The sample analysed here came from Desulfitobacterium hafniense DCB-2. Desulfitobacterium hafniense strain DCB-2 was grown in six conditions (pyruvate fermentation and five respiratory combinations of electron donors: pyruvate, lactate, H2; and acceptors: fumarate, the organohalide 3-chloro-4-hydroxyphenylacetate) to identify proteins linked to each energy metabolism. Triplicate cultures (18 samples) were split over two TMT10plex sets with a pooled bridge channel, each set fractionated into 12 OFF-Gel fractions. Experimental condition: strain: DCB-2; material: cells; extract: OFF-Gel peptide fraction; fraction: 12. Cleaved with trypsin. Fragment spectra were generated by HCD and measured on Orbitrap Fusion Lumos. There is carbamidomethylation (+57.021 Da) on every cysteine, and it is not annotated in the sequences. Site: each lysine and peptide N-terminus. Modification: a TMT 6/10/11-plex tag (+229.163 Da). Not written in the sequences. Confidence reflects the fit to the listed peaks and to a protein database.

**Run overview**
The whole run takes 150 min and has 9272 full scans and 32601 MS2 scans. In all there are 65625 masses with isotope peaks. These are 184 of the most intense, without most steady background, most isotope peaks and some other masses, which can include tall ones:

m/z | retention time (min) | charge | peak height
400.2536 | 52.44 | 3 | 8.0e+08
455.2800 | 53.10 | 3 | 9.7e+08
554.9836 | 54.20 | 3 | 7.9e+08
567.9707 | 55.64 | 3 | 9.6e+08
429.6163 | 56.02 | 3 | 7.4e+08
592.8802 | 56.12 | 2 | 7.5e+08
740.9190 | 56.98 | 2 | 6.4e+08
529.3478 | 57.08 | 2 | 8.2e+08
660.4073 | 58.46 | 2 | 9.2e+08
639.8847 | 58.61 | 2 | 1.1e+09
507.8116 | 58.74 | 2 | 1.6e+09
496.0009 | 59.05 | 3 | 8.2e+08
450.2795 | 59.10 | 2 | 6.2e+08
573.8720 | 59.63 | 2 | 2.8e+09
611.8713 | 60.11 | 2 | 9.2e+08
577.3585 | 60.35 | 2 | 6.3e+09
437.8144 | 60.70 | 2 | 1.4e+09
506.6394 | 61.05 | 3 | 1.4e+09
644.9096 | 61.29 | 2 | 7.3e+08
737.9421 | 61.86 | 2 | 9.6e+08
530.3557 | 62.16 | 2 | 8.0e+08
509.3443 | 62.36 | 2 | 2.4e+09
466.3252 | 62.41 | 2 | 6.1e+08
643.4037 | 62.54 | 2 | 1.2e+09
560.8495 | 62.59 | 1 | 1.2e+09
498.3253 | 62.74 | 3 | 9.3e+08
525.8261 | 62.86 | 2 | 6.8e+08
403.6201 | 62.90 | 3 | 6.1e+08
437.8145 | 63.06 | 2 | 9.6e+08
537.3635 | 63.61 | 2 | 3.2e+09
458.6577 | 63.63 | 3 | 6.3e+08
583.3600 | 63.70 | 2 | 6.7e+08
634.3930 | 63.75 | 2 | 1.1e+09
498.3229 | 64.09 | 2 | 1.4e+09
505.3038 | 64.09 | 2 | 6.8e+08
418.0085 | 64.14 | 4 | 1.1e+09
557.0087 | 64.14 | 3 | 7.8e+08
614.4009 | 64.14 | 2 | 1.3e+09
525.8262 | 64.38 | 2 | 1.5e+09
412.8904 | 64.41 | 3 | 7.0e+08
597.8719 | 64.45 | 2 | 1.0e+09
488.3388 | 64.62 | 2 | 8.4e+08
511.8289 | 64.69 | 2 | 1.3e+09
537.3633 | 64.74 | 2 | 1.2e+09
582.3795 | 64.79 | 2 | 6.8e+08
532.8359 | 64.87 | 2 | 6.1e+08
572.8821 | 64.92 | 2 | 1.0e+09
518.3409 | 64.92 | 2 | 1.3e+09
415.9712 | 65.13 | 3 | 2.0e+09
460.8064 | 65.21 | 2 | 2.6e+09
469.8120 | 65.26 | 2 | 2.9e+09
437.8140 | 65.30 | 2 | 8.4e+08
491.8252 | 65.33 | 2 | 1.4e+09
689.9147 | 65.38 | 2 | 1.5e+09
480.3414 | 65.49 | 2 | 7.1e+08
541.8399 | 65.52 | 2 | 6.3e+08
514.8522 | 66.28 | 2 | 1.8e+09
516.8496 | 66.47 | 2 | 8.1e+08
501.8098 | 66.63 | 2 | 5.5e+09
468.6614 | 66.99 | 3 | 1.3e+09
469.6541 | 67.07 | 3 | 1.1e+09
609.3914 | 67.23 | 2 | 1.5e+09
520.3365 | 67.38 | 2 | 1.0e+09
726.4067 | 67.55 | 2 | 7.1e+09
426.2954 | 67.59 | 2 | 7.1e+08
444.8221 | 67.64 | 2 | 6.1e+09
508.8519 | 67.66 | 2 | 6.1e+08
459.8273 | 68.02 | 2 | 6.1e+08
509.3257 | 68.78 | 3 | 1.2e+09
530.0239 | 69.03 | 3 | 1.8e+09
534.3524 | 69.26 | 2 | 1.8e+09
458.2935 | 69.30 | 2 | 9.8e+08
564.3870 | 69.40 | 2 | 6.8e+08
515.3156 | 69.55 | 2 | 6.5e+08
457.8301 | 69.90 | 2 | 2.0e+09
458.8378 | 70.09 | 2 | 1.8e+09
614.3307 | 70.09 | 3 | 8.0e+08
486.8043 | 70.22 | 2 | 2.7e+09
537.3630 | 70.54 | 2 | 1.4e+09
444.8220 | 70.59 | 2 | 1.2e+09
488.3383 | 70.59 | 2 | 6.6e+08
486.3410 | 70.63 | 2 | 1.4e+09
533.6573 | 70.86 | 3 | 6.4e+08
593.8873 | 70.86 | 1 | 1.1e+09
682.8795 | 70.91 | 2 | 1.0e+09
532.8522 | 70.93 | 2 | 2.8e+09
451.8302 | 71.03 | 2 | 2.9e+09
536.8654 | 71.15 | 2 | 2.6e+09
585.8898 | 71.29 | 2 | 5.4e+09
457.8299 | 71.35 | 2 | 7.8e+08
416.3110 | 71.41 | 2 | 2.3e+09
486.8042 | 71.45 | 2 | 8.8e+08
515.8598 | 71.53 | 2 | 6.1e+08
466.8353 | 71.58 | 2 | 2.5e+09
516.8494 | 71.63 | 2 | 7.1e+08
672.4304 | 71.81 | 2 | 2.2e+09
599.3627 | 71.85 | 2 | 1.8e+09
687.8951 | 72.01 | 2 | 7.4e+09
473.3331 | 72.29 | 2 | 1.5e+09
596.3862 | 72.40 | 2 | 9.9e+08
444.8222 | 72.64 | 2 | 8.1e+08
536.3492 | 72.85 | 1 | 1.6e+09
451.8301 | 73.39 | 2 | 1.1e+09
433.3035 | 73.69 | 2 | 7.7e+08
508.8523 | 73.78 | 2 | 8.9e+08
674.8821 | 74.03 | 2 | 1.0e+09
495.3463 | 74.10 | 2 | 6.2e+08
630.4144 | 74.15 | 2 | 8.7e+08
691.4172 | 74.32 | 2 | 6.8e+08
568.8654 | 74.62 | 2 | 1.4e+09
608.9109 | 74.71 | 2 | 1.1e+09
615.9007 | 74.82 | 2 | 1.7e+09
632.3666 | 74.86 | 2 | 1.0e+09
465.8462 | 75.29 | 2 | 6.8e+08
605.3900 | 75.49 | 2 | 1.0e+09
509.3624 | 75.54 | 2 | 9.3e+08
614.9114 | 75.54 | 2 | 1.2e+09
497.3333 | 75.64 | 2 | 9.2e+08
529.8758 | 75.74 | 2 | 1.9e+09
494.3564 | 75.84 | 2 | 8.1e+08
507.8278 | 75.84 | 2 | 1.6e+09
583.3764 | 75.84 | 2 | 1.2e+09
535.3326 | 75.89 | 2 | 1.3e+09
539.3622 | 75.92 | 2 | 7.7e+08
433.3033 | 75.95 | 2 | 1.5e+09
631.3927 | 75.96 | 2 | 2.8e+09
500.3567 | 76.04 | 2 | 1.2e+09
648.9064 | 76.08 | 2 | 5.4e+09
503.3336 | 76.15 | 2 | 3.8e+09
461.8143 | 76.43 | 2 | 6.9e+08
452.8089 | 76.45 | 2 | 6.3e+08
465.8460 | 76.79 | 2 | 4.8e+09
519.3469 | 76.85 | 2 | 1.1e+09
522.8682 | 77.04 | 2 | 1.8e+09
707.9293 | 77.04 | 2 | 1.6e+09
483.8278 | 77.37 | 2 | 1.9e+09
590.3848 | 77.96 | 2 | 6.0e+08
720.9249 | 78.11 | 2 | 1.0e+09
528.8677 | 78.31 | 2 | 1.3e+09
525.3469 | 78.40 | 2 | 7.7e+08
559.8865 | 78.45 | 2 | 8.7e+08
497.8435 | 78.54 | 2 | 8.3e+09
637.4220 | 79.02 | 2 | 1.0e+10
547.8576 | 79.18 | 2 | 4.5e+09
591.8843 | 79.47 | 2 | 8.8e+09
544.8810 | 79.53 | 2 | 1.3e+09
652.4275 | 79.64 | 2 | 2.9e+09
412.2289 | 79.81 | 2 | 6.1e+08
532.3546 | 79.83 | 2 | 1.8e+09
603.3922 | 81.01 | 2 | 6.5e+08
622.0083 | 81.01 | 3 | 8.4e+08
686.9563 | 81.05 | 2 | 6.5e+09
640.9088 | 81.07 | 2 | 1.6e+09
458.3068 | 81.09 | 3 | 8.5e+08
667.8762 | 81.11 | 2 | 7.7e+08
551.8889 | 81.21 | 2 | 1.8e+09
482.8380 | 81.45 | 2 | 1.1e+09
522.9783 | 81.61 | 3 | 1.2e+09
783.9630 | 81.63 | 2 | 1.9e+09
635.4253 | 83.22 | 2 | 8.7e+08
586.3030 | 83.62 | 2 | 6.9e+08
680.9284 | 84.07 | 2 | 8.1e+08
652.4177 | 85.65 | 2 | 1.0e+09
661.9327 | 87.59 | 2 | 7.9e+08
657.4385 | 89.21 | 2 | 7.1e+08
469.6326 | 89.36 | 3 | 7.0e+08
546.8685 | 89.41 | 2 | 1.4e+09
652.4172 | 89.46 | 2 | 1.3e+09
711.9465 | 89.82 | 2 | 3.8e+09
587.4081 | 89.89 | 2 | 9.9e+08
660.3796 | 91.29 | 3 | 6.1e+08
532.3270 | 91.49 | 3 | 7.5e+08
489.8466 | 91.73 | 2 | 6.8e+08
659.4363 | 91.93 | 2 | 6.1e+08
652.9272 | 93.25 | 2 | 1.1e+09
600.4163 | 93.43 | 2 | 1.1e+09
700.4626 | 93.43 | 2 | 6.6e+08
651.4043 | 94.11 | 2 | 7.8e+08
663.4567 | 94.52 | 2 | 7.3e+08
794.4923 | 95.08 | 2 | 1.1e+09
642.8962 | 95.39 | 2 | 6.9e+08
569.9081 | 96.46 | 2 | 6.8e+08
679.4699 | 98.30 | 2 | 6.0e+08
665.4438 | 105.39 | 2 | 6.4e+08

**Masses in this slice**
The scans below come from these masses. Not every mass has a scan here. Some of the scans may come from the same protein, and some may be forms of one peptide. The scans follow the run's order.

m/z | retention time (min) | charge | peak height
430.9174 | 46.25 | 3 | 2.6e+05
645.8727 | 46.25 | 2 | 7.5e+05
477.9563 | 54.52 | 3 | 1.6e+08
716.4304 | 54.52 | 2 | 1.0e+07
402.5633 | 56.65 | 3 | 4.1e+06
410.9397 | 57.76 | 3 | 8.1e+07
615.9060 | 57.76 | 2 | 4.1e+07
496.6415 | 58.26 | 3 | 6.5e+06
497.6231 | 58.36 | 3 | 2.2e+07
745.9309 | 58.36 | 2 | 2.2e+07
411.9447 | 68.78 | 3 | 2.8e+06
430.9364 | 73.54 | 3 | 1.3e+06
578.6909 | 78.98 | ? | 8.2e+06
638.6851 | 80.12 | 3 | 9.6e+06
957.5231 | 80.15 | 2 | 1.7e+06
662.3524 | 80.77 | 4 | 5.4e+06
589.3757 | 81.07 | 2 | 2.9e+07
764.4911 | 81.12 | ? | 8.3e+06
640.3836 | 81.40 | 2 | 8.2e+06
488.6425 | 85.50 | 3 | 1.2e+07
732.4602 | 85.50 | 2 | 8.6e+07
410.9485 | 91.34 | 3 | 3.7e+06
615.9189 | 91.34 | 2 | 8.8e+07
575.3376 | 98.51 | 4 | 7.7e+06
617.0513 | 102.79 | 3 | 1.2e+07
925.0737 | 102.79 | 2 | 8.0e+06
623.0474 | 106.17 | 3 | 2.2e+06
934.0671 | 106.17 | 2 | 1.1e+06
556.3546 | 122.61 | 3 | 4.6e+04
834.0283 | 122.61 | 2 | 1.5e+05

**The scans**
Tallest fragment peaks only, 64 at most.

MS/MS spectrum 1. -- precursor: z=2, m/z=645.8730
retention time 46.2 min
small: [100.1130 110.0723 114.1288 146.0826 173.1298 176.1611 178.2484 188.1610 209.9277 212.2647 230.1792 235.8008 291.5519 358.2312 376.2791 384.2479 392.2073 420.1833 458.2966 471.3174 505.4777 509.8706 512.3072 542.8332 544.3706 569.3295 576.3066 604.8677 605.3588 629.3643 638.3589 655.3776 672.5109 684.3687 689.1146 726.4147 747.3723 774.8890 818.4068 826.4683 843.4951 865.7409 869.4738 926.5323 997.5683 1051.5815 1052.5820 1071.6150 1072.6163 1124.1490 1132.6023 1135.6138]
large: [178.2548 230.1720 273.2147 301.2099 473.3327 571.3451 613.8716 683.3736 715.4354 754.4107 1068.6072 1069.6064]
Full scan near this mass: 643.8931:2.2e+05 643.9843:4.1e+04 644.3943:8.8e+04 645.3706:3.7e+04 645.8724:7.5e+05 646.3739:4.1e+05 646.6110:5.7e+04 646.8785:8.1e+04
Peak assignments:
y(1) +K	376.2791
y(2) +P	473.3327
y(3) +A	544.3706
y(5) +GN	715.4354
y(6) +Q	843.4951
b(1) +A	301.2099
b(3) +M[+15.9949]Q	576.3066
b(5) +GN	747.3723
b(6) +A	818.4068
y(6)-17	826.4683
y(7)-64	926.5323
b(2)-64	384.2479
b(3)-64	512.3072
b(4)-64	569.3295
b(5)-64	683.3736
b(6)-64	754.4107
a(1)	273.2147
prec-64^2	613.8716
intact tag	230.1720
Leading candidate: AM[+15.9949]QGNAPK (0.99)

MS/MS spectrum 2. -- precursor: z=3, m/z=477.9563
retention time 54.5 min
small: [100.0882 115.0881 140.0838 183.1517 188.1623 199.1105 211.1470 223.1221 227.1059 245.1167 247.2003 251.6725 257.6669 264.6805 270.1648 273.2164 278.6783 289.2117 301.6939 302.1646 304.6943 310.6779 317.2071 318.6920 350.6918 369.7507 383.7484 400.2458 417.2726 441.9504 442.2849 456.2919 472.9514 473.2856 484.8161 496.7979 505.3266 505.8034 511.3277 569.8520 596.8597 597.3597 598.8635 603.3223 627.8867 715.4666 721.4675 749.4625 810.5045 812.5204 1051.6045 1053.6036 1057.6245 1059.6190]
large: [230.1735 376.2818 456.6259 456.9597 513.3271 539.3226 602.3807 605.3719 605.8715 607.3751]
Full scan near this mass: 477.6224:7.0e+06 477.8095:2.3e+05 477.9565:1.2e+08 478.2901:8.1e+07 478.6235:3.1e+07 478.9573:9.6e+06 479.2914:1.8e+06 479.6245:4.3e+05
Peak assignments:
y(1) +K	376.2818
y(2) +E	505.3266
y(3) +P	602.3807
y(3)^2	301.6939
y(4) +L	715.4666
y(5) +P	812.5204
y(6)^2 +R	484.8161
b(1) +S	317.2071
b(3)^2 +M[+15.9949]R	310.6779
b(2)-64	400.2458
b(3)-17	603.3223
b(3)-17^2	302.1646
b(4)-17^2	350.6918
a(1)	289.2117
prec-64^3	456.6259
intact tag	230.1735
prec-64^3+i	456.9597
Leading candidate: SM[+15.9949]RPLPEK (0.99)

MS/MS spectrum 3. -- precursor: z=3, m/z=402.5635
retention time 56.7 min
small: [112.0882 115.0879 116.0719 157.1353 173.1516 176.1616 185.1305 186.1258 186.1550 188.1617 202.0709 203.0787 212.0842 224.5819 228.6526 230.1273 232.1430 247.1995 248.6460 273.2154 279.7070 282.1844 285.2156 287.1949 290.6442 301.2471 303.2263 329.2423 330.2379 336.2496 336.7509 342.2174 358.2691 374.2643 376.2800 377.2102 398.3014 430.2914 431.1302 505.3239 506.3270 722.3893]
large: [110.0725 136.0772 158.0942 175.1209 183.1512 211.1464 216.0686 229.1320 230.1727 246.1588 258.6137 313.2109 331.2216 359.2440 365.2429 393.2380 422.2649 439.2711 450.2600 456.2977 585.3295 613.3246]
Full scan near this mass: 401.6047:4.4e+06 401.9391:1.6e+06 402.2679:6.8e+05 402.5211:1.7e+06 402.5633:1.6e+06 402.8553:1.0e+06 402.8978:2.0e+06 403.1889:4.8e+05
Peak assignments:
y(1) +R	175.1209
y(2) +A	246.1588
y(3) +L	359.2440
y(4) +P	456.2977
y(4)^2	228.6526
b(1) +Y	393.2380
b(2) +G	450.2600
b(3) +Y	613.3246
y(1)-17	158.0942
y(2)-17	229.1320
y(3)-17	342.2174
y(4)-17	439.2711
a(1)	365.2429
a(2)	422.2649
a(3)	585.3295
int. LA-28	157.1353
int. PL-28	183.1512
int. LA	185.1305
int. PL	211.1464
int. PLA	282.1844
imm(H)	110.0725
imm(R-17)	112.0882
imm(Y)	136.0772
intact tag	230.1727
Leading candidate: YGYHPLAR (0.99)

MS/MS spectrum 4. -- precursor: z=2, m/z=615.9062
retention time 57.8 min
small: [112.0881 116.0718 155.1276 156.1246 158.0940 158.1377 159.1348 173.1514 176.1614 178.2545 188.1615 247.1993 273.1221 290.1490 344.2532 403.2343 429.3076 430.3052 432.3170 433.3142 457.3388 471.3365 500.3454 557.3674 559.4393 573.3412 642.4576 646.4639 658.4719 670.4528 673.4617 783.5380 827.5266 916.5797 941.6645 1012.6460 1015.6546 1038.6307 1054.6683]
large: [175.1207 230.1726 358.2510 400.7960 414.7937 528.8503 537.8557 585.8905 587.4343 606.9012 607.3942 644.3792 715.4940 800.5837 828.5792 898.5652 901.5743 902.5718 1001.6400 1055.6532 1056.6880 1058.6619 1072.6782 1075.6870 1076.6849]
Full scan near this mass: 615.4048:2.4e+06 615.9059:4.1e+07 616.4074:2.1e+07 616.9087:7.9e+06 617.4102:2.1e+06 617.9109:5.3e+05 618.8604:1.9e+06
Peak assignments:
y(1) +R	175.1207
y(2) +D	290.1490
y(3) +I	403.2343
y(5) +GI	573.3412
y(6) +A	644.3792
b(1) +K	587.4343
b(2) +A	658.4719
b(3) +G	715.4940
b(4) +I	828.5792
b(4)^2	414.7937
b(5) +I	941.6645
b(5)^2	471.3365
b(6) +D	1056.6880
b(6)^2	528.8503
y(1)-17	158.0940
y(2)-17	273.1221
a(1)	559.4393
a(4)	800.5837
prec-18^2	606.9012
prec-17^2	607.3942
imm(R-17)	112.0881
intact tag	230.1726
Leading candidate: KAGIIDR (0.99)

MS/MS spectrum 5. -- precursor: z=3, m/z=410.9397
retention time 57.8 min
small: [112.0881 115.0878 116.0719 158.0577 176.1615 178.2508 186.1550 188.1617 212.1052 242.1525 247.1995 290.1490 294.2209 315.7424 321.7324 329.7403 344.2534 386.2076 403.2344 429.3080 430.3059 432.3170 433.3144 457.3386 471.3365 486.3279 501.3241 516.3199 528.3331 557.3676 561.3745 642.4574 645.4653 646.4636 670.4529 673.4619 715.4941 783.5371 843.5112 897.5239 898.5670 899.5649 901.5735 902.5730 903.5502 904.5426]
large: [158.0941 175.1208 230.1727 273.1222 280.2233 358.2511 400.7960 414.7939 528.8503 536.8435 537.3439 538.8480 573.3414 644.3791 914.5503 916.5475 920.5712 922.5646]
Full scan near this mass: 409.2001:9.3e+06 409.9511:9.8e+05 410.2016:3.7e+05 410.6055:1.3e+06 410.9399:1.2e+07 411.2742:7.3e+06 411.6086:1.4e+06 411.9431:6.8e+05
Same neutral mass as scan 4, at another charge and at about the same time. Shared peaks include that scan's b(4)^2, b(5)^2, b(6)^2, y(1), y(2), y(3), y(5) and y(6).
Peak assignments:
y(1) +R	175.1208
y(2) +D	290.1490
y(3) +I	403.2344
y(4) +I	516.3199
y(5) +G	573.3414
y(6) +A	644.3791
b(1)^2 +K	294.2209
b(2)^2 +A	329.7403
b(3) +G	715.4941
b(3)^2	358.2511
b(4)^2 +I	414.7939
b(5)^2 +I	471.3365
b(6)^2 +D	528.8503
y(1)-17	158.0941
y(2)-17	273.1222
y(3)-17	386.2076
int. AGI	242.1525
imm(R-17)	112.0881
intact tag	230.1727
Leading candidate: KAGIIDR (0.99)

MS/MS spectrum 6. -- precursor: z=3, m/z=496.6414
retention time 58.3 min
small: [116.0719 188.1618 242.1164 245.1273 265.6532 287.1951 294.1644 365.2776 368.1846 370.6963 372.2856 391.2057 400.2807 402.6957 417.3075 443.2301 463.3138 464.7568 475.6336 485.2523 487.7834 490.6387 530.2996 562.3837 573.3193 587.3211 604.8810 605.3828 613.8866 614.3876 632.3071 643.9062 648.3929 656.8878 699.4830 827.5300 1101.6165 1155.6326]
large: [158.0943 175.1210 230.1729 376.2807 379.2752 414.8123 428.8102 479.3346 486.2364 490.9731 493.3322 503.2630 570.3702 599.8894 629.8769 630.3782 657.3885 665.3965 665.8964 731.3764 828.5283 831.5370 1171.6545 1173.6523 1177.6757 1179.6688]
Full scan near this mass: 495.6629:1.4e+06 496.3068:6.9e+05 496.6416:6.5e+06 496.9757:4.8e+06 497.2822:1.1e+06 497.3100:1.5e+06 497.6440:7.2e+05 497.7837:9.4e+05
Peak assignments:
y(1) +R	175.1210
y(5)	503.2630
y(6) +E	632.3071
y(7) +V	731.3764
b(1) +G	287.1951
b(2) +L	400.2807
b(3)^2 +K	379.2752
b(4)^2 +V	428.8102
b(5)^2 +E	493.3322
b(7)^2 +PG	570.3702
b(8)^2 +S	613.8866
y(1)-17	158.0943
y(2)-17	245.1273
y(5)-18	485.2523
y(5)-17	486.2364
b(8)-18^2	604.8810
b(9)-18^2	648.3929
a(2)	372.2856
prec-18^3	490.6387
int. PGS	242.1164
intact tag	230.1729
prec-18^3+i	490.9731
b(8)-18^2+i	605.3828
b(8)^2+i	614.3876
Leading candidate: GLKVEPGSSR (0.99)

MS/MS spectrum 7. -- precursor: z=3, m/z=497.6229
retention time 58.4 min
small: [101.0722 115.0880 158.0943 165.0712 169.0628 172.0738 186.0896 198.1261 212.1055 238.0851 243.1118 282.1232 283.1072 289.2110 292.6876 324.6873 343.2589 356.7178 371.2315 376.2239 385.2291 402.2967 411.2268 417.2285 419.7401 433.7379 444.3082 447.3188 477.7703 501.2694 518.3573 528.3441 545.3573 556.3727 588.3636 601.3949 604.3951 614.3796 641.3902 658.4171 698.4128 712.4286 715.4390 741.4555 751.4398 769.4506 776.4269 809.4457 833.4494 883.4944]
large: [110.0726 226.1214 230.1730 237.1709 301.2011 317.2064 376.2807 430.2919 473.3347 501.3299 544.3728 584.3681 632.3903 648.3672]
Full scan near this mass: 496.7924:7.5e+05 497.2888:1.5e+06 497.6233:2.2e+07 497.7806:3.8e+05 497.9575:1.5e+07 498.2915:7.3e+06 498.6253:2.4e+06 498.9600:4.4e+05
Against scan 1, this peptide measures about 200.12 Da heavier. Recurring here: that scan's y(1), y(2), y(3) and y(5). Shifted by that mass: that scan's b(1) to 501.3299 (b(3) here), b(3) to 776.4269 (b(5) here).
Peak assignments:
y(1) +K	376.2807
y(2) +P	473.3347
y(2)^2	237.1709
y(3) +A	544.3728
y(4) +N	658.4171
y(5) +G	715.4390
b(1) +S	317.2064
b(2) +L	430.2919
b(3) +A	501.3299
b(4) +M[+15.9949]	648.3672
b(5) +Q	776.4269
b(6) +G	833.4494
y(4)-17	641.3902
y(5)-17	698.4128
b(4)-64	584.3681
b(5)-64	712.4286
b(6)-64	769.4506
b(7)-64	883.4944
a(1)	289.2110
a(2)	402.2967
int. QG-28	158.0943
int. GN	172.0738
int. QG	186.0896
int. GNA	243.1118
imm(Q)	101.0722
intact tag	230.1730
Leading candidate: SLAM[+15.9949]QGNAPK (0.99)

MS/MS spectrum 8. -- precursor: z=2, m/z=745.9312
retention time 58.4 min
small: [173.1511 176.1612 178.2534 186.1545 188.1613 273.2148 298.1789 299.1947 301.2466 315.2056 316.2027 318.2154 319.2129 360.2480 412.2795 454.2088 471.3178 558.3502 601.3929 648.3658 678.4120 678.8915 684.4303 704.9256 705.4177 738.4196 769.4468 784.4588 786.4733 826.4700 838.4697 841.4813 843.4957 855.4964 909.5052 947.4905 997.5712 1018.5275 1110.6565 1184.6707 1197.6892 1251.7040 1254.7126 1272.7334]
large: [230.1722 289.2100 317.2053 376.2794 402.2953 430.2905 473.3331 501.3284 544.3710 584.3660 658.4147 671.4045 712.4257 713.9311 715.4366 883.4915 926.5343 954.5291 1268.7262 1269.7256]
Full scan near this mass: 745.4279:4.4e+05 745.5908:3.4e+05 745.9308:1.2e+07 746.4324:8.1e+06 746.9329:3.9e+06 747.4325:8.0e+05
Same neutral mass as scan 7, at another charge and at about the same time. The peaks in common include that scan's b(2), b(3), b(4), y(1), y(2), y(3), y(4) and y(5).
Peak assignments:
y(1) +K	376.2794
y(2) +P	473.3331
y(3) +A	544.3710
y(4) +N	658.4147
y(5) +G	715.4366
y(6) +Q	843.4957
b(1) +S	317.2053
b(2) +L	430.2905
b(3) +A	501.3284
b(4) +M[+15.9949]	648.3658
b(7) +QGN	947.4905
b(8) +A	1018.5275
y(6)-17	826.4700
y(7)-64	926.5343
y(8)-64	997.5712
y(9)-64	1110.6565
b(2)-18	412.2795
b(4)-64	584.3660
b(5)-64	712.4257
b(6)-64	769.4468
b(7)-64	883.4915
b(8)-64	954.5291
a(1)	289.2100
a(2)	402.2953
prec-64^2	713.9311
intact tag	230.1722
Leading candidate: SLAM[+15.9949]QGNAPK (0.99)

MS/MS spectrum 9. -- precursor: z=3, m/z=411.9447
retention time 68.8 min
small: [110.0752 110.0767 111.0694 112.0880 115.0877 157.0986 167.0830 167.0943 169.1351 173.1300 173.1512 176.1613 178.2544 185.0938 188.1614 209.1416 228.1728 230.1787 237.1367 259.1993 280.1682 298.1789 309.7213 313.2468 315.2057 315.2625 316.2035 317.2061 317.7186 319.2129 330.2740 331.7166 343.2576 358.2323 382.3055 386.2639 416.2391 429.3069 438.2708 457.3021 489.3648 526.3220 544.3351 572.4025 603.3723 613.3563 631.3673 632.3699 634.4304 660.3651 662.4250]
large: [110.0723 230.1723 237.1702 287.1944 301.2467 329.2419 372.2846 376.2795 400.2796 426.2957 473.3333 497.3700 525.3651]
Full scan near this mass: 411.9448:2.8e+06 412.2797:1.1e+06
Peak assignments:
y(1) +K	376.2795
y(2) +P	473.3333
y(2)^2	237.1702
y(3) +V	572.4025
b(1) +V	329.2419
b(2) +P	426.2957
b(3) +V	525.3651
b(4) +H	662.4250
b(4)^2	331.7166
a(1)	301.2467
a(3)	497.3700
a(4)	634.4304
int. VH-28	209.1416
int. VH	237.1367
imm(H)	110.0723
intact tag	230.1723
Leading candidate: VPVHVPK (0.95)

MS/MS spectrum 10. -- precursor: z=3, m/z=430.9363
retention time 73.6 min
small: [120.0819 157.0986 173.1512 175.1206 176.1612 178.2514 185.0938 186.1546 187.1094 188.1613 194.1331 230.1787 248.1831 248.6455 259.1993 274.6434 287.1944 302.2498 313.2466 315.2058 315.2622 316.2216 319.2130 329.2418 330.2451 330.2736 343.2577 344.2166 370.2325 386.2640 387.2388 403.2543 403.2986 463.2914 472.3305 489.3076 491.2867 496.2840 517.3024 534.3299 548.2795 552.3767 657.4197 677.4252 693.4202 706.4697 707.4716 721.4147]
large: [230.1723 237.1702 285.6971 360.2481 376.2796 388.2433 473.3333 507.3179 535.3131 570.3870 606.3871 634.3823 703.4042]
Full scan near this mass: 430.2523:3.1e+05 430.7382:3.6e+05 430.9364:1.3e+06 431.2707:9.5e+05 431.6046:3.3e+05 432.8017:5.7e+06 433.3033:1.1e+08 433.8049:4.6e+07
Peak assignments:
y(1) +K	376.2796
y(2) +P	473.3333
y(2)^2	237.1702
y(3) +P	570.3870
y(3)^2	285.6971
y(4) +S	657.4197
b(1) +G	287.1944
b(2) +T	388.2433
b(3) +F	535.3131
b(4) +V	634.3823
b(5) +S	721.4147
y(3)-18	552.3767
b(2)-18	370.2325
b(3)-18	517.3024
b(5)-18	703.4042
a(1)	259.1993
a(2)	360.2481
a(3)	507.3179
a(4)	606.3871
a(5)	693.4202
int. SP-28	157.0986
int. SP	185.0938
int. VS	187.1094
imm(F)	120.0819
intact tag	230.1723
Leading candidate: GTFVSPPK (0.99)

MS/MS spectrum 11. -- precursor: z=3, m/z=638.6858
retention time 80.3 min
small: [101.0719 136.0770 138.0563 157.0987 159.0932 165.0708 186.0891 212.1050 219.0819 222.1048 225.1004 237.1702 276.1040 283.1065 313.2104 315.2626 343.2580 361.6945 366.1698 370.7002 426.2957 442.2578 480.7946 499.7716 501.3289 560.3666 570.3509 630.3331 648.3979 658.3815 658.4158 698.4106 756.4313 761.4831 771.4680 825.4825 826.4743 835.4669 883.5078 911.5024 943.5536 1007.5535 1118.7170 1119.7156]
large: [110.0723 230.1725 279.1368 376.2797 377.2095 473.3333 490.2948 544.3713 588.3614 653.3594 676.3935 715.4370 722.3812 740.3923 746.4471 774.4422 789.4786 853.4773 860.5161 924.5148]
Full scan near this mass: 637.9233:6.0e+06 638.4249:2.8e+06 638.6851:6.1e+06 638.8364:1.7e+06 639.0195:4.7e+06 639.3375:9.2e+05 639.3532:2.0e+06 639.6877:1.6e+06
Relative to scan 8, this peptide measures about 423.19 Da heavier. Shared peaks include scan 8's y(1), y(2), y(3), y(4) and y(5). Shifted by that mass: scan 8's b(1) to 740.3923 (b(4) here), b(2) to 853.4773 (b(5) here), b(3) to 924.5148 (b(6) here).
Peak assignments:
y(1) +K	376.2797
y(2) +P	473.3333
y(2)^2	237.1702
y(3) +A	544.3713
y(4) +N	658.4158
y(5) +G	715.4370
b(1) +M[+15.9949]	377.2095
b(2) +L	490.2948
b(3) +Y	653.3594
b(4) +S	740.3923
b(5) +L	853.4773
b(6) +A	924.5148
y(5)-17	698.4106
y(6)-17	826.4743
b(2)-64	426.2957
b(4)-64	676.3935
b(4)-18	722.3812
b(5)-64	789.4786
b(5)-18	835.4669
b(6)-64	860.5161
b(7)-64	1007.5535
a(5)	825.4825
int. QG	186.0891
int. AM[+15.9949]	219.0819
int. M[+15.9949]Q	276.1040
imm(Q)	101.0719
imm(Y)	136.0770
intact tag	230.1725
Leading candidate: M[+15.9949]LYSLAM[+15.9949]QGNAPK (0.99)

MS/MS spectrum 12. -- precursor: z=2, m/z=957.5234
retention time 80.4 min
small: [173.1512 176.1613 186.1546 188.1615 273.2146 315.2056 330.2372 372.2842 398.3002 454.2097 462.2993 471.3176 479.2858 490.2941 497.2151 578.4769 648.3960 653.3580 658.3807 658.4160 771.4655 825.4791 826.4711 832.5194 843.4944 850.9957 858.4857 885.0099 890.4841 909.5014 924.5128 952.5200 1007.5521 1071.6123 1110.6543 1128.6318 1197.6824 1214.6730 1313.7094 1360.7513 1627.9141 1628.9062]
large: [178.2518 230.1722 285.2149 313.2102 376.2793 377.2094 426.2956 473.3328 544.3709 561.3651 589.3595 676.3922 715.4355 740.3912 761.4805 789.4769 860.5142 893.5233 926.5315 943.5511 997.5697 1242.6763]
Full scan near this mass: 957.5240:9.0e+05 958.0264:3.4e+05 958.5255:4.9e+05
The same neutral mass as scan 11, at another charge and at about the same time. Shared peaks include that scan's b(3), b(4), b(6), y(1), y(2), y(3), y(4) and y(5).
Peak assignments:
y(1) +K	376.2793
y(2) +P	473.3328
y(3) +A	544.3709
y(4) +N	658.4160
y(5) +G	715.4355
y(6) +Q	843.4944
b(1) +M[+15.9949]	377.2094
b(2) +L	490.2941
b(3) +Y	653.3580
b(4) +S	740.3912
b(6) +LA	924.5128
y(6)-17	826.4711
y(7)-64	926.5315
y(8)-64	997.5697
y(9)-64	1110.6543
y(10)-64	1197.6824
y(11)-64	1360.7513
b(2)-64	426.2956
b(3)-64	589.3595
b(4)-64	676.3922
b(5)-64	789.4769
b(6)-64	860.5142
b(7)-64	1007.5521
a(2)	462.2993
intact tag	230.1722
Leading candidate: M[+15.9949]LYSLAM[+15.9949]QGNAPK (0.99)

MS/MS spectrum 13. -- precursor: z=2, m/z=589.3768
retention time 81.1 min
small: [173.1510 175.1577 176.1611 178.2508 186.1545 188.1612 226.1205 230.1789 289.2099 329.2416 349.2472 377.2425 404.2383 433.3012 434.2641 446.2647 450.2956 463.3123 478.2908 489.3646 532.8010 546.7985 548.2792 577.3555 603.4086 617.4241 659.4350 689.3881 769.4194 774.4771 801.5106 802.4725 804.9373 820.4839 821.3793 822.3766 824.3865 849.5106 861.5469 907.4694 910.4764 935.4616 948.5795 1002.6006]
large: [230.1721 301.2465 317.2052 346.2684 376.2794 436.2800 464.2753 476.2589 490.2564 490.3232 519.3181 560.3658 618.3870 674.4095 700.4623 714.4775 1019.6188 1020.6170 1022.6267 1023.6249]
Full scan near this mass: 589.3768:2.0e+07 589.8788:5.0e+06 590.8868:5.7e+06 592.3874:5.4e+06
Peak assignments:
y(1) +K	376.2794
y(2) +G	433.3012
y(3) +G	490.3232
y(4) +L	603.4086
y(5) +P	700.4623
y(6) +T	801.5106
b(1) +F	377.2425
b(2) +T	478.2908
b(6)	802.4725
a(1)	349.2472
a(2)	450.2956
a(6)	774.4771
intact tag	230.1721
Leading candidate: FTPLGGK (0.90)

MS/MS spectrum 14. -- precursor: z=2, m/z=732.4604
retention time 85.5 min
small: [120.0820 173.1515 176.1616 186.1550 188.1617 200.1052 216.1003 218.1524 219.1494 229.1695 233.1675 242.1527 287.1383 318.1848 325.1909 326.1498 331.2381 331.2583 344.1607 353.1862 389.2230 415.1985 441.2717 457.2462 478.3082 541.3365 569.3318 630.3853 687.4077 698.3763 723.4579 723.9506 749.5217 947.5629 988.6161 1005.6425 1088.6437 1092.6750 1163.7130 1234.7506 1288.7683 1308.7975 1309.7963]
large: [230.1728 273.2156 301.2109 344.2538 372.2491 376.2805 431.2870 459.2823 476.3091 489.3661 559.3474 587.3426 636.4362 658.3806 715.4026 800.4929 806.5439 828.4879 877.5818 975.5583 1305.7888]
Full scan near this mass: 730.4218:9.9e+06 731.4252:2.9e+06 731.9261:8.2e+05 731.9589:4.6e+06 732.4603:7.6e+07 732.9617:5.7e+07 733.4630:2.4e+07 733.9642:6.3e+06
Peak assignments:
y(1) +K	376.2805
y(2) +I	489.3661
y(3) +F	636.4362
y(4) +I	749.5217
y(5) +G	806.5439
y(6) +A	877.5818
y(7) +Q	1005.6425
y(8) +S	1092.6750
y(9) +A	1163.7130
b(1) +A	301.2109
b(2) +A	372.2491
b(3) +S	459.2823
b(4) +Q	587.3426
b(5) +A	658.3806
b(6) +G	715.4026
b(7) +I	828.4879
b(8) +F	975.5583
b(9) +I	1088.6437
y(7)-17	988.6161
b(3)-18	441.2717
b(4)-18	569.3318
b(6)-17	698.3763
a(1)	273.2156
a(2)	344.2538
a(3)	431.2870
a(4)	559.3474
a(5)	630.3853
a(6)	687.4077
a(7)	800.4929
a(8)	947.5629
prec-18^2	723.4579
prec-17^2	723.9506
int. QA	200.1052
int. SQ	216.1003
int. AGI	242.1527
int. ASQ	287.1383
int. GIF	318.1848
int. SQAG	344.1607
int. AGIF	389.2230
imm(F)	120.0820
intact tag	230.1728
Leading candidate: AASQAGIFIK (0.99)

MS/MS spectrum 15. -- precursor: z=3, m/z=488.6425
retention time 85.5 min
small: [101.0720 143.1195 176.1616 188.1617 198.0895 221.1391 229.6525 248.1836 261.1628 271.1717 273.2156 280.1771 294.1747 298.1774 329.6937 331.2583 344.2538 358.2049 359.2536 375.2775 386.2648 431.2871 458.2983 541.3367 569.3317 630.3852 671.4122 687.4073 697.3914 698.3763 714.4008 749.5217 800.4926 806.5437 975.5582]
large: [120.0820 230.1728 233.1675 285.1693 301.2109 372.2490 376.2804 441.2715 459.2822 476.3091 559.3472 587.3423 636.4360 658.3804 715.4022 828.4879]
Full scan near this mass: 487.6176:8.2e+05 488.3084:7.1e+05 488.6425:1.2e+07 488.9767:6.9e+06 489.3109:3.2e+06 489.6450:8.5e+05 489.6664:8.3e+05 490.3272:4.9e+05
Same neutral mass as scan 14, at another charge and at about the same time. Shared peaks include scan 14's b(5), b(6), b(7), b(8), y(1), y(3), y(4) and y(5).
Peak assignments:
y(1) +K	376.2804
y(3) +FI	636.4360
y(4) +I	749.5217
y(5) +G	806.5437
b(1) +A	301.2109
b(2) +A	372.2490
b(3) +S	459.2822
b(4) +Q	587.3423
b(5) +A	658.3804
b(6) +G	715.4022
b(7) +I	828.4879
b(8) +F	975.5582
y(1)-17	359.2536
b(3)-18	441.2715
b(4)-18	569.3317
b(6)-18	697.3914
b(6)-17	698.3763
a(1)	273.2156
a(2)	344.2538
a(3)	431.2871
a(4)	559.3472
a(5)	630.3852
a(6)	687.4073
a(7)	800.4926
int. IF-28	233.1675
int. IF	261.1628
imm(Q)	101.0720
imm(F)	120.0820
intact tag	230.1728
Leading candidate: AASQAGIFIK (0.99)

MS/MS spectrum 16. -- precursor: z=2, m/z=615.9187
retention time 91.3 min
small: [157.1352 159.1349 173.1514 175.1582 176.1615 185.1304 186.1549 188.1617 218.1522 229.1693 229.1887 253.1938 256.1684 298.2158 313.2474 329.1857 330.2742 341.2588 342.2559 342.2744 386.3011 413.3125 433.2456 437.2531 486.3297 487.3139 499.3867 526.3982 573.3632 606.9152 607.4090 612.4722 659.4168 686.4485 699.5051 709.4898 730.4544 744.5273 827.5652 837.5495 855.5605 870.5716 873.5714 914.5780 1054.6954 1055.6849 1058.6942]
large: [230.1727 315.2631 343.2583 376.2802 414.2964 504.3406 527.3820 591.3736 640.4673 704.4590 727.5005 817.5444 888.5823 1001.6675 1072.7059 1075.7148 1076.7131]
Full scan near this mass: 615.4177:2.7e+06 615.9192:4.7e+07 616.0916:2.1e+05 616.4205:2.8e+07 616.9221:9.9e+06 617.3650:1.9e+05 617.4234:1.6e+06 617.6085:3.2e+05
Peak assignments:
y(1) +K	376.2802
y(2) +Q	504.3406
y(3) +S	591.3736
y(4) +L	704.4590
y(5) +L	817.5444
y(6) +A	888.5823
b(1) +L	343.2583
b(2) +A	414.2964
b(3) +L	527.3820
b(4) +L	640.4673
b(5) +S	727.5005
b(6) +Q	855.5605
y(2)-18	486.3297
y(2)-17	487.3139
y(3)-18	573.3632
y(4)-18	686.4485
y(6)-18	870.5716
b(5)-18	709.4898
b(6)-18	837.5495
a(1)	315.2631
a(2)	386.3011
a(3)	499.3867
a(4)	612.4722
a(5)	699.5051
a(6)	827.5652
prec-18^2	606.9152
prec-17^2	607.4090
int. AL-28	157.1352
int. AL	185.1304
int. ALL	298.2158
int. LSQ	329.1857
intact tag	230.1727
Leading candidate: LALLSQK (0.99)

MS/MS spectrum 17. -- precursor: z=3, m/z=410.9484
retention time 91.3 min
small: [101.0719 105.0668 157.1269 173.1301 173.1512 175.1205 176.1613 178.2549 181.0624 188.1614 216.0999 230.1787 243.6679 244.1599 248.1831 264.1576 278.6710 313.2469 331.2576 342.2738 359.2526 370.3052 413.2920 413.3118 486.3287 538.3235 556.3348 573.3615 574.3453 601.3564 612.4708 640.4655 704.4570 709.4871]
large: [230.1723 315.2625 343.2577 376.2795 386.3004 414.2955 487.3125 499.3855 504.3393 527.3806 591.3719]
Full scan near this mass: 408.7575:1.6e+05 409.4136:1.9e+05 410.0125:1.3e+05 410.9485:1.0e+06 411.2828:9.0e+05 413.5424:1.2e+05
The same neutral mass as scan 16, at another charge and at about the same time. The peaks in common include scan 16's b(1), b(2), b(3), b(4), y(1), y(2), y(3) and y(4).
Peak assignments:
y(1) +K	376.2795
y(2) +Q	504.3393
y(3) +S	591.3719
y(4) +L	704.4570
b(1) +L	343.2577
b(2) +A	414.2955
b(3) +L	527.3806
b(4) +L	640.4655
y(1)-17	359.2526
y(2)-18	486.3287
y(2)-17	487.3125
y(2)-17^2	244.1599
y(3)-18	573.3615
y(3)-17	574.3453
b(5)-18	709.4871
a(1)	315.2625
a(2)	386.3004
a(3)	499.3855
a(4)	612.4708
int. SQ	216.0999
imm(Q)	101.0719
intact tag	230.1723
Leading candidate: LALLSQK (0.99)

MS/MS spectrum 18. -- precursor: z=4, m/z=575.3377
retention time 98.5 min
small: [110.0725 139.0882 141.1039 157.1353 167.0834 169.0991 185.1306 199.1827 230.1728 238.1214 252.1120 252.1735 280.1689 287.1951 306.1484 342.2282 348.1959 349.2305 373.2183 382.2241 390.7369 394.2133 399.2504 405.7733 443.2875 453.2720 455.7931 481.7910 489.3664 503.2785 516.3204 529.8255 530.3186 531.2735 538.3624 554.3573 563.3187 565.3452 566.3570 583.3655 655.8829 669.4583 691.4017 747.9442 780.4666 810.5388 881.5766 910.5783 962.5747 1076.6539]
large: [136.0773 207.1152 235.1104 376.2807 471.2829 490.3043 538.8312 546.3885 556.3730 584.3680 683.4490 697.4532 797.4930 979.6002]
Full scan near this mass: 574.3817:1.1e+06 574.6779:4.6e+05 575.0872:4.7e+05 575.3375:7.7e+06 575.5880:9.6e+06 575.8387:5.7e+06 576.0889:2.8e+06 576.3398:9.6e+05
Peak assignments: -
Leading candidate: unknown

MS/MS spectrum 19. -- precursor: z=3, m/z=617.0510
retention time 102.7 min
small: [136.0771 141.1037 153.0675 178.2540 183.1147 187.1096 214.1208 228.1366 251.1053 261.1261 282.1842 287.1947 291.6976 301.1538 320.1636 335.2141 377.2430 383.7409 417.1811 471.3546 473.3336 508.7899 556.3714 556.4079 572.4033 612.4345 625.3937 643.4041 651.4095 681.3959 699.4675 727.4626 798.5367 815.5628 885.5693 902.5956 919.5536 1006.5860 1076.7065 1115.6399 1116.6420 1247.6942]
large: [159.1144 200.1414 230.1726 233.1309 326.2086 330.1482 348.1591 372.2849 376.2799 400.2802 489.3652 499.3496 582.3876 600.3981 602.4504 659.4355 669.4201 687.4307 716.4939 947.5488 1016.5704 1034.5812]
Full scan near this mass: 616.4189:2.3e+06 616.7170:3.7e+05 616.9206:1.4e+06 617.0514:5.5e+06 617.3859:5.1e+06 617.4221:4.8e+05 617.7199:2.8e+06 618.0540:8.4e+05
Peak assignments:
y(1) +K	376.2799
y(2) +L	489.3652
y(3) +L	602.4504
y(4) +N	716.4939
y(5) +V	815.5628
y(6) +S	902.5956
b(1) +G	287.1947
b(2) +I	400.2802
b(3) +V	499.3496
b(4) +T	600.3981
b(5) +S	687.4307
b(7) +PY	947.5488
b(8) +S	1034.5812
b(10) +VN	1247.6942
y(4)-17	699.4675
y(5)-17	798.5367
y(6)-17	885.5693
b(4)-18	582.3876
b(5)-18	669.4201
b(8)-18	1016.5704
b(9)-18	1115.6399
a(2)	372.2849
a(3)	471.3546
a(4)	572.4033
a(5)	659.4355
a(7)	919.5536
a(8)	1006.5860
int. SV-28	159.1144
int. SV	187.1096
int. NL-28	200.1414
int. VN	214.1208
int. NL	228.1366
int. PY-28	233.1309
int. YS	251.1053
int. PY	261.1261
int. SVN	301.1538
int. SPY-18	330.1482
int. SPY	348.1591
imm(Y)	136.0771
intact tag	230.1726
b(9)-18+i	1116.6420
Leading candidate: GIVTSPYSVNLLK (0.99)

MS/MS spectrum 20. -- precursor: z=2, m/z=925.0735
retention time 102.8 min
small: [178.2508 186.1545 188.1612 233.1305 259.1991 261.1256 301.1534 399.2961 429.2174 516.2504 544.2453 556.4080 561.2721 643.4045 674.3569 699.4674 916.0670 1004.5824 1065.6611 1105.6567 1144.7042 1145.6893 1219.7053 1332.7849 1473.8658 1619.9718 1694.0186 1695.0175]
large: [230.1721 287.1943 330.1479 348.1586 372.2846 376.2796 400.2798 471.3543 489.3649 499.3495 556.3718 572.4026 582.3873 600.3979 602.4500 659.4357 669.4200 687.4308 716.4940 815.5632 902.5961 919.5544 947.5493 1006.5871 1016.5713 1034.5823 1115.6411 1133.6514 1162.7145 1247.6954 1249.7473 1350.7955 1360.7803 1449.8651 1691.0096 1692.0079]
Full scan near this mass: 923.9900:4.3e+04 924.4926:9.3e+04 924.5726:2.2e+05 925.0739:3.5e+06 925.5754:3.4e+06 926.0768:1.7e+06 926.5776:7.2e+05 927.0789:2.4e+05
Same neutral mass as scan 19, at another charge and at about the same time. The peaks in common include scan 19's b(8), b(10), y(1), y(2), y(3), y(4), y(5) and y(6).
Peak assignments:
y(1) +K	376.2796
y(2) +L	489.3649
y(3) +L	602.4500
y(4) +N	716.4940
y(5) +V	815.5632
y(6) +S	902.5961
y(7) +Y	1065.6611
y(8) +P	1162.7145
y(9) +S	1249.7473
y(10) +T	1350.7955
y(11) +V	1449.8651
b(1) +G	287.1943
b(2) +I	400.2798
b(3) +V	499.3495
b(4) +T	600.3979
b(5) +S	687.4308
b(7) +PY	947.5493
b(8) +S	1034.5823
b(9) +V	1133.6514
b(10) +N	1247.6954
b(11) +L	1360.7803
b(12) +L	1473.8658
y(4)-17	699.4674
y(8)-18	1144.7042
y(8)-17	1145.6893
y(10)-18	1332.7849
b(4)-18	582.3873
b(5)-18	669.4200
b(8)-18	1016.5713
b(9)-18	1115.6411
a(1)	259.1991
a(2)	372.2846
a(3)	471.3543
a(4)	572.4026
a(5)	659.4357
a(7)	919.5544
a(8)	1006.5871
a(9)	1105.6567
a(10)	1219.7053
prec-18^2	916.0670
int. PY-28	233.1305
int. PY	261.1256
int. SVN	301.1534
int. SPY-18	330.1479
int. SPY	348.1586
int. PYSVN	561.2721
int. PYSVNL	674.3569
intact tag	230.1721
Leading candidate: GIVTSPYSVNLLK (0.99)

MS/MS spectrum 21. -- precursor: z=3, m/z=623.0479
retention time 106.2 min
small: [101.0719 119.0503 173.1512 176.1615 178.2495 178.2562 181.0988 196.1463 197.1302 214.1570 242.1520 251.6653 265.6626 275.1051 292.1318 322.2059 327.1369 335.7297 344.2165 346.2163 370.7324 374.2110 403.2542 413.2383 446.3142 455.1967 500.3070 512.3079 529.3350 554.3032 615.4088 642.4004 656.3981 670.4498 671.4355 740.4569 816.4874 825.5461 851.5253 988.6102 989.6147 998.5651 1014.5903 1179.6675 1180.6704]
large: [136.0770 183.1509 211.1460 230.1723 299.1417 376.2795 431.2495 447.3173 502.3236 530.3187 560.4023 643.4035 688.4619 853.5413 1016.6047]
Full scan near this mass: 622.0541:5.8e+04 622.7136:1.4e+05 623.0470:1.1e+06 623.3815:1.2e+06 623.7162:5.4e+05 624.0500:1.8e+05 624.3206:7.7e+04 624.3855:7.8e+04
Peak assignments:
y(1) +K	376.2795
y(2) +A	447.3173
y(3) +L	560.4023
y(4) +Q	688.4619
y(5) +Y	851.5253
y(6) +Y	1014.5903
b(1) +N	344.2165
b(2) +S	431.2495
b(3) +V	530.3187
b(4) +I	643.4035
b(5) +P	740.4569
b(6) +I	853.5413
b(7) +Y	1016.6047
b(8) +Y	1179.6675
y(4)-18	670.4498
y(4)-17	671.4355
b(2)-18	413.2383
b(3)-18	512.3079
a(2)	403.2542
a(3)	502.3236
a(4)	615.4088
a(6)	825.5461
a(7)	988.6102
int. IP-28	183.1509
int. IP	211.1460
int. QL-28	214.1570
int. QL	242.1520
int. YQ	292.1318
int. YY-28	299.1417
int. YY	327.1369
int. PIY	374.2110
int. YYQ	455.1967
imm(Q)	101.0719
imm(Y)	136.0770
intact tag	230.1723
a(7)+i	989.6147
b(8)+i	1180.6704
Leading candidate: NSVIPIYYQLAK (0.99)

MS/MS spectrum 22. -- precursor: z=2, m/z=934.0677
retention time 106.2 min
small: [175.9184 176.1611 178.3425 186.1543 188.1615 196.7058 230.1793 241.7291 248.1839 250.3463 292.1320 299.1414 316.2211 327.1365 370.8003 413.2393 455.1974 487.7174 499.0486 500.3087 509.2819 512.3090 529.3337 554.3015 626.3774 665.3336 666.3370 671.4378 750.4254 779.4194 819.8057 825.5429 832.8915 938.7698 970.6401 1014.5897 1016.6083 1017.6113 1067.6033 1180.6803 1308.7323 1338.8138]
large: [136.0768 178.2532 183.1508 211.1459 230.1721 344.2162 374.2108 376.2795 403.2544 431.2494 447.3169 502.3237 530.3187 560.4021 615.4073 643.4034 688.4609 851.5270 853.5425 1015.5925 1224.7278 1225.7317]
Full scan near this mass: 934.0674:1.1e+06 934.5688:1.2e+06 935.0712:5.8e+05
The same neutral mass as scan 21, at another charge and at about the same time. Recurring here: that scan's b(6), b(7), y(1), y(2), y(3), y(4), y(5) and y(6).
Peak assignments:
y(1) +K	376.2795
y(2) +A	447.3169
y(3) +L	560.4021
y(4) +Q	688.4609
y(5) +Y	851.5270
y(6) +Y	1014.5897
y(8) +PI	1224.7278
b(1) +N	344.2162
b(2) +S	431.2494
b(3) +V	530.3187
b(4) +I	643.4034
b(6) +PI	853.5425
b(7) +Y	1016.6083
y(4)-17	671.4378
b(2)-18	413.2393
b(3)-18	512.3090
b(4)-17	626.3774
a(1)	316.2211
a(2)	403.2544
a(3)	502.3237
a(4)	615.4073
a(6)	825.5429
int. IP-28	183.1508
int. IP	211.1459
int. YQ	292.1320
int. YY-28	299.1414
int. YY	327.1365
int. PIY	374.2108
int. YYQ	455.1974
int. PIYYQ	665.3336
imm(Y)	136.0768
intact tag	230.1721
Leading candidate: NSVIPIYYQLAK (0.99)

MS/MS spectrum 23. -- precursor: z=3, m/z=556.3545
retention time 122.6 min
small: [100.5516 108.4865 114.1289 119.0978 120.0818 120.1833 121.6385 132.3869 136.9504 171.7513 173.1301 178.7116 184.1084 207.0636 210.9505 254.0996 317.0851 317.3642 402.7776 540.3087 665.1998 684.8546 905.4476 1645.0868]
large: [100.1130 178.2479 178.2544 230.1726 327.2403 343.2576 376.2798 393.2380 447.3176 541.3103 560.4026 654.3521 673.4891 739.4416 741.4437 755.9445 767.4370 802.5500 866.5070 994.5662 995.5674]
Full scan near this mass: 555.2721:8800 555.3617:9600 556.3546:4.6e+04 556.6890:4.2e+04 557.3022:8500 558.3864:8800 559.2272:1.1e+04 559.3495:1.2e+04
Peak assignments:
y(1) +K	376.2798
y(2) +A	447.3176
y(3) +I	560.4026
y(4) +L	673.4891
b(1) +Y	393.2380
b(2) +F	540.3087
b(3) +N	654.3521
b(4) +L	767.4370
b(5) +V	866.5070
b(6) +Q	994.5662
a(4)	739.4416
imm(F)	120.0818
intact tag	230.1726
b(6)+i	995.5674
Leading candidate: YFNLVQLIAK (0.99)

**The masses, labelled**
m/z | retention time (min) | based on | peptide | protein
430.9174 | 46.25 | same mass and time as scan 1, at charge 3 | AM[+15.9949]QGNAPK | Amino acid permease-associated region (B8G263)
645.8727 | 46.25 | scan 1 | AM[+15.9949]QGNAPK | Amino acid permease-associated region (B8G263)
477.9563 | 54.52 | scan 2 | SM[+15.9949]RPLPEK | lysS
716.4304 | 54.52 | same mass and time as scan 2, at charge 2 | SM[+15.9949]RPLPEK | lysS
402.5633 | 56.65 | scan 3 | YGYHPLAR | Ferredoxin (B8FXA0)
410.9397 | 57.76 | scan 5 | KAGIIDR | Ferredoxin (B8FXA0)
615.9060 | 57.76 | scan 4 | KAGIIDR | Ferredoxin (B8FXA0)
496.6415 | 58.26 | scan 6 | GLKVEPGSSR | lysS
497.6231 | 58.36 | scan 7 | SLAM[+15.9949]QGNAPK | Amino acid permease-associated region (B8G263)
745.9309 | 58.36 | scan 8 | SLAM[+15.9949]QGNAPK | Amino acid permease-associated region (B8G263)
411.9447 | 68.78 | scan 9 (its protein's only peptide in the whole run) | VPVHVPK | Uncharacterized protein (B8FYC4) (rests on one peptide)
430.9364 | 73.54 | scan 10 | GTFVSPPK | Transcriptional regulator, GntR family (B8FYN0)
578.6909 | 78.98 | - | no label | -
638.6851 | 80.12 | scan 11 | M[+15.9949]LYSLAM[+15.9949]QGNAPK | Amino acid permease-associated region (B8G263)
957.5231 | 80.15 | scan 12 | M[+15.9949]LYSLAM[+15.9949]QGNAPK | Amino acid permease-associated region (B8G263)
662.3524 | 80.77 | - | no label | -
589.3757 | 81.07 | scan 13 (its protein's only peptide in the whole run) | FTPLGGK | histidine kinase (B8G0T5) (rests on one peptide)
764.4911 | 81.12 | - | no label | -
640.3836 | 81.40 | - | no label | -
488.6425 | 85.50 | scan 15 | AASQAGIFIK | Ferredoxin (B8FXA0)
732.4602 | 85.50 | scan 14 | AASQAGIFIK | Ferredoxin (B8FXA0)
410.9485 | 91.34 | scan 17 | LALLSQK | Ferredoxin (B8FXA0)
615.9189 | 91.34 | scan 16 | LALLSQK | Ferredoxin (B8FXA0)
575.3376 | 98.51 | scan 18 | no label | -
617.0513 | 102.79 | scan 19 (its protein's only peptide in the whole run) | GIVTSPYSVNLLK | mtnA (rests on one peptide)
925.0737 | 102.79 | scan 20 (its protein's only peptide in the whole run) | GIVTSPYSVNLLK | mtnA (rests on one peptide)
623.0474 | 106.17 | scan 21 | NSVIPIYYQLAK | Transcriptional regulator, GntR family (B8FYN0)
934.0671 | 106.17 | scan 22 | NSVIPIYYQLAK | Transcriptional regulator, GntR family (B8FYN0)
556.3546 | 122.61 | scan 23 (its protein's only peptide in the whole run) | YFNLVQLIAK | Methyltransferase type 11 (B8FR67) (rests on one peptide)
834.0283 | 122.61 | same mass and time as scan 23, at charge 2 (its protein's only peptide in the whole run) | YFNLVQLIAK | Methyltransferase type 11 (B8FR67) (rests on one peptide)

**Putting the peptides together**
- Scans 1, 7, 8, 11 and 12: 3 peptides of Amino acid permease-associated region (Dhaf_1325, B8G263). These scans cover residues 307-319 of its 452 residues.
- Scans 2 and 6: 2 peptides of Lysine--tRNA ligase (lysS, B8FZE8). These scans cover residues 131-138 and 340-349 of its 488 residues.
- Scans 3, 4, 5, 14, 15, 16 and 17: 4 peptides of Ferredoxin (Dhaf_2795, B8FXA0). These scans cover residues 26-35, 121-128, 460-466 and 584-590 of its 638 residues.
- Scans 10, 21 and 22: 2 peptides of Transcriptional regulator, GntR family (Dhaf_2930, B8FYN0). These scans cover residues 10-21 and 75-82 of its 259 residues.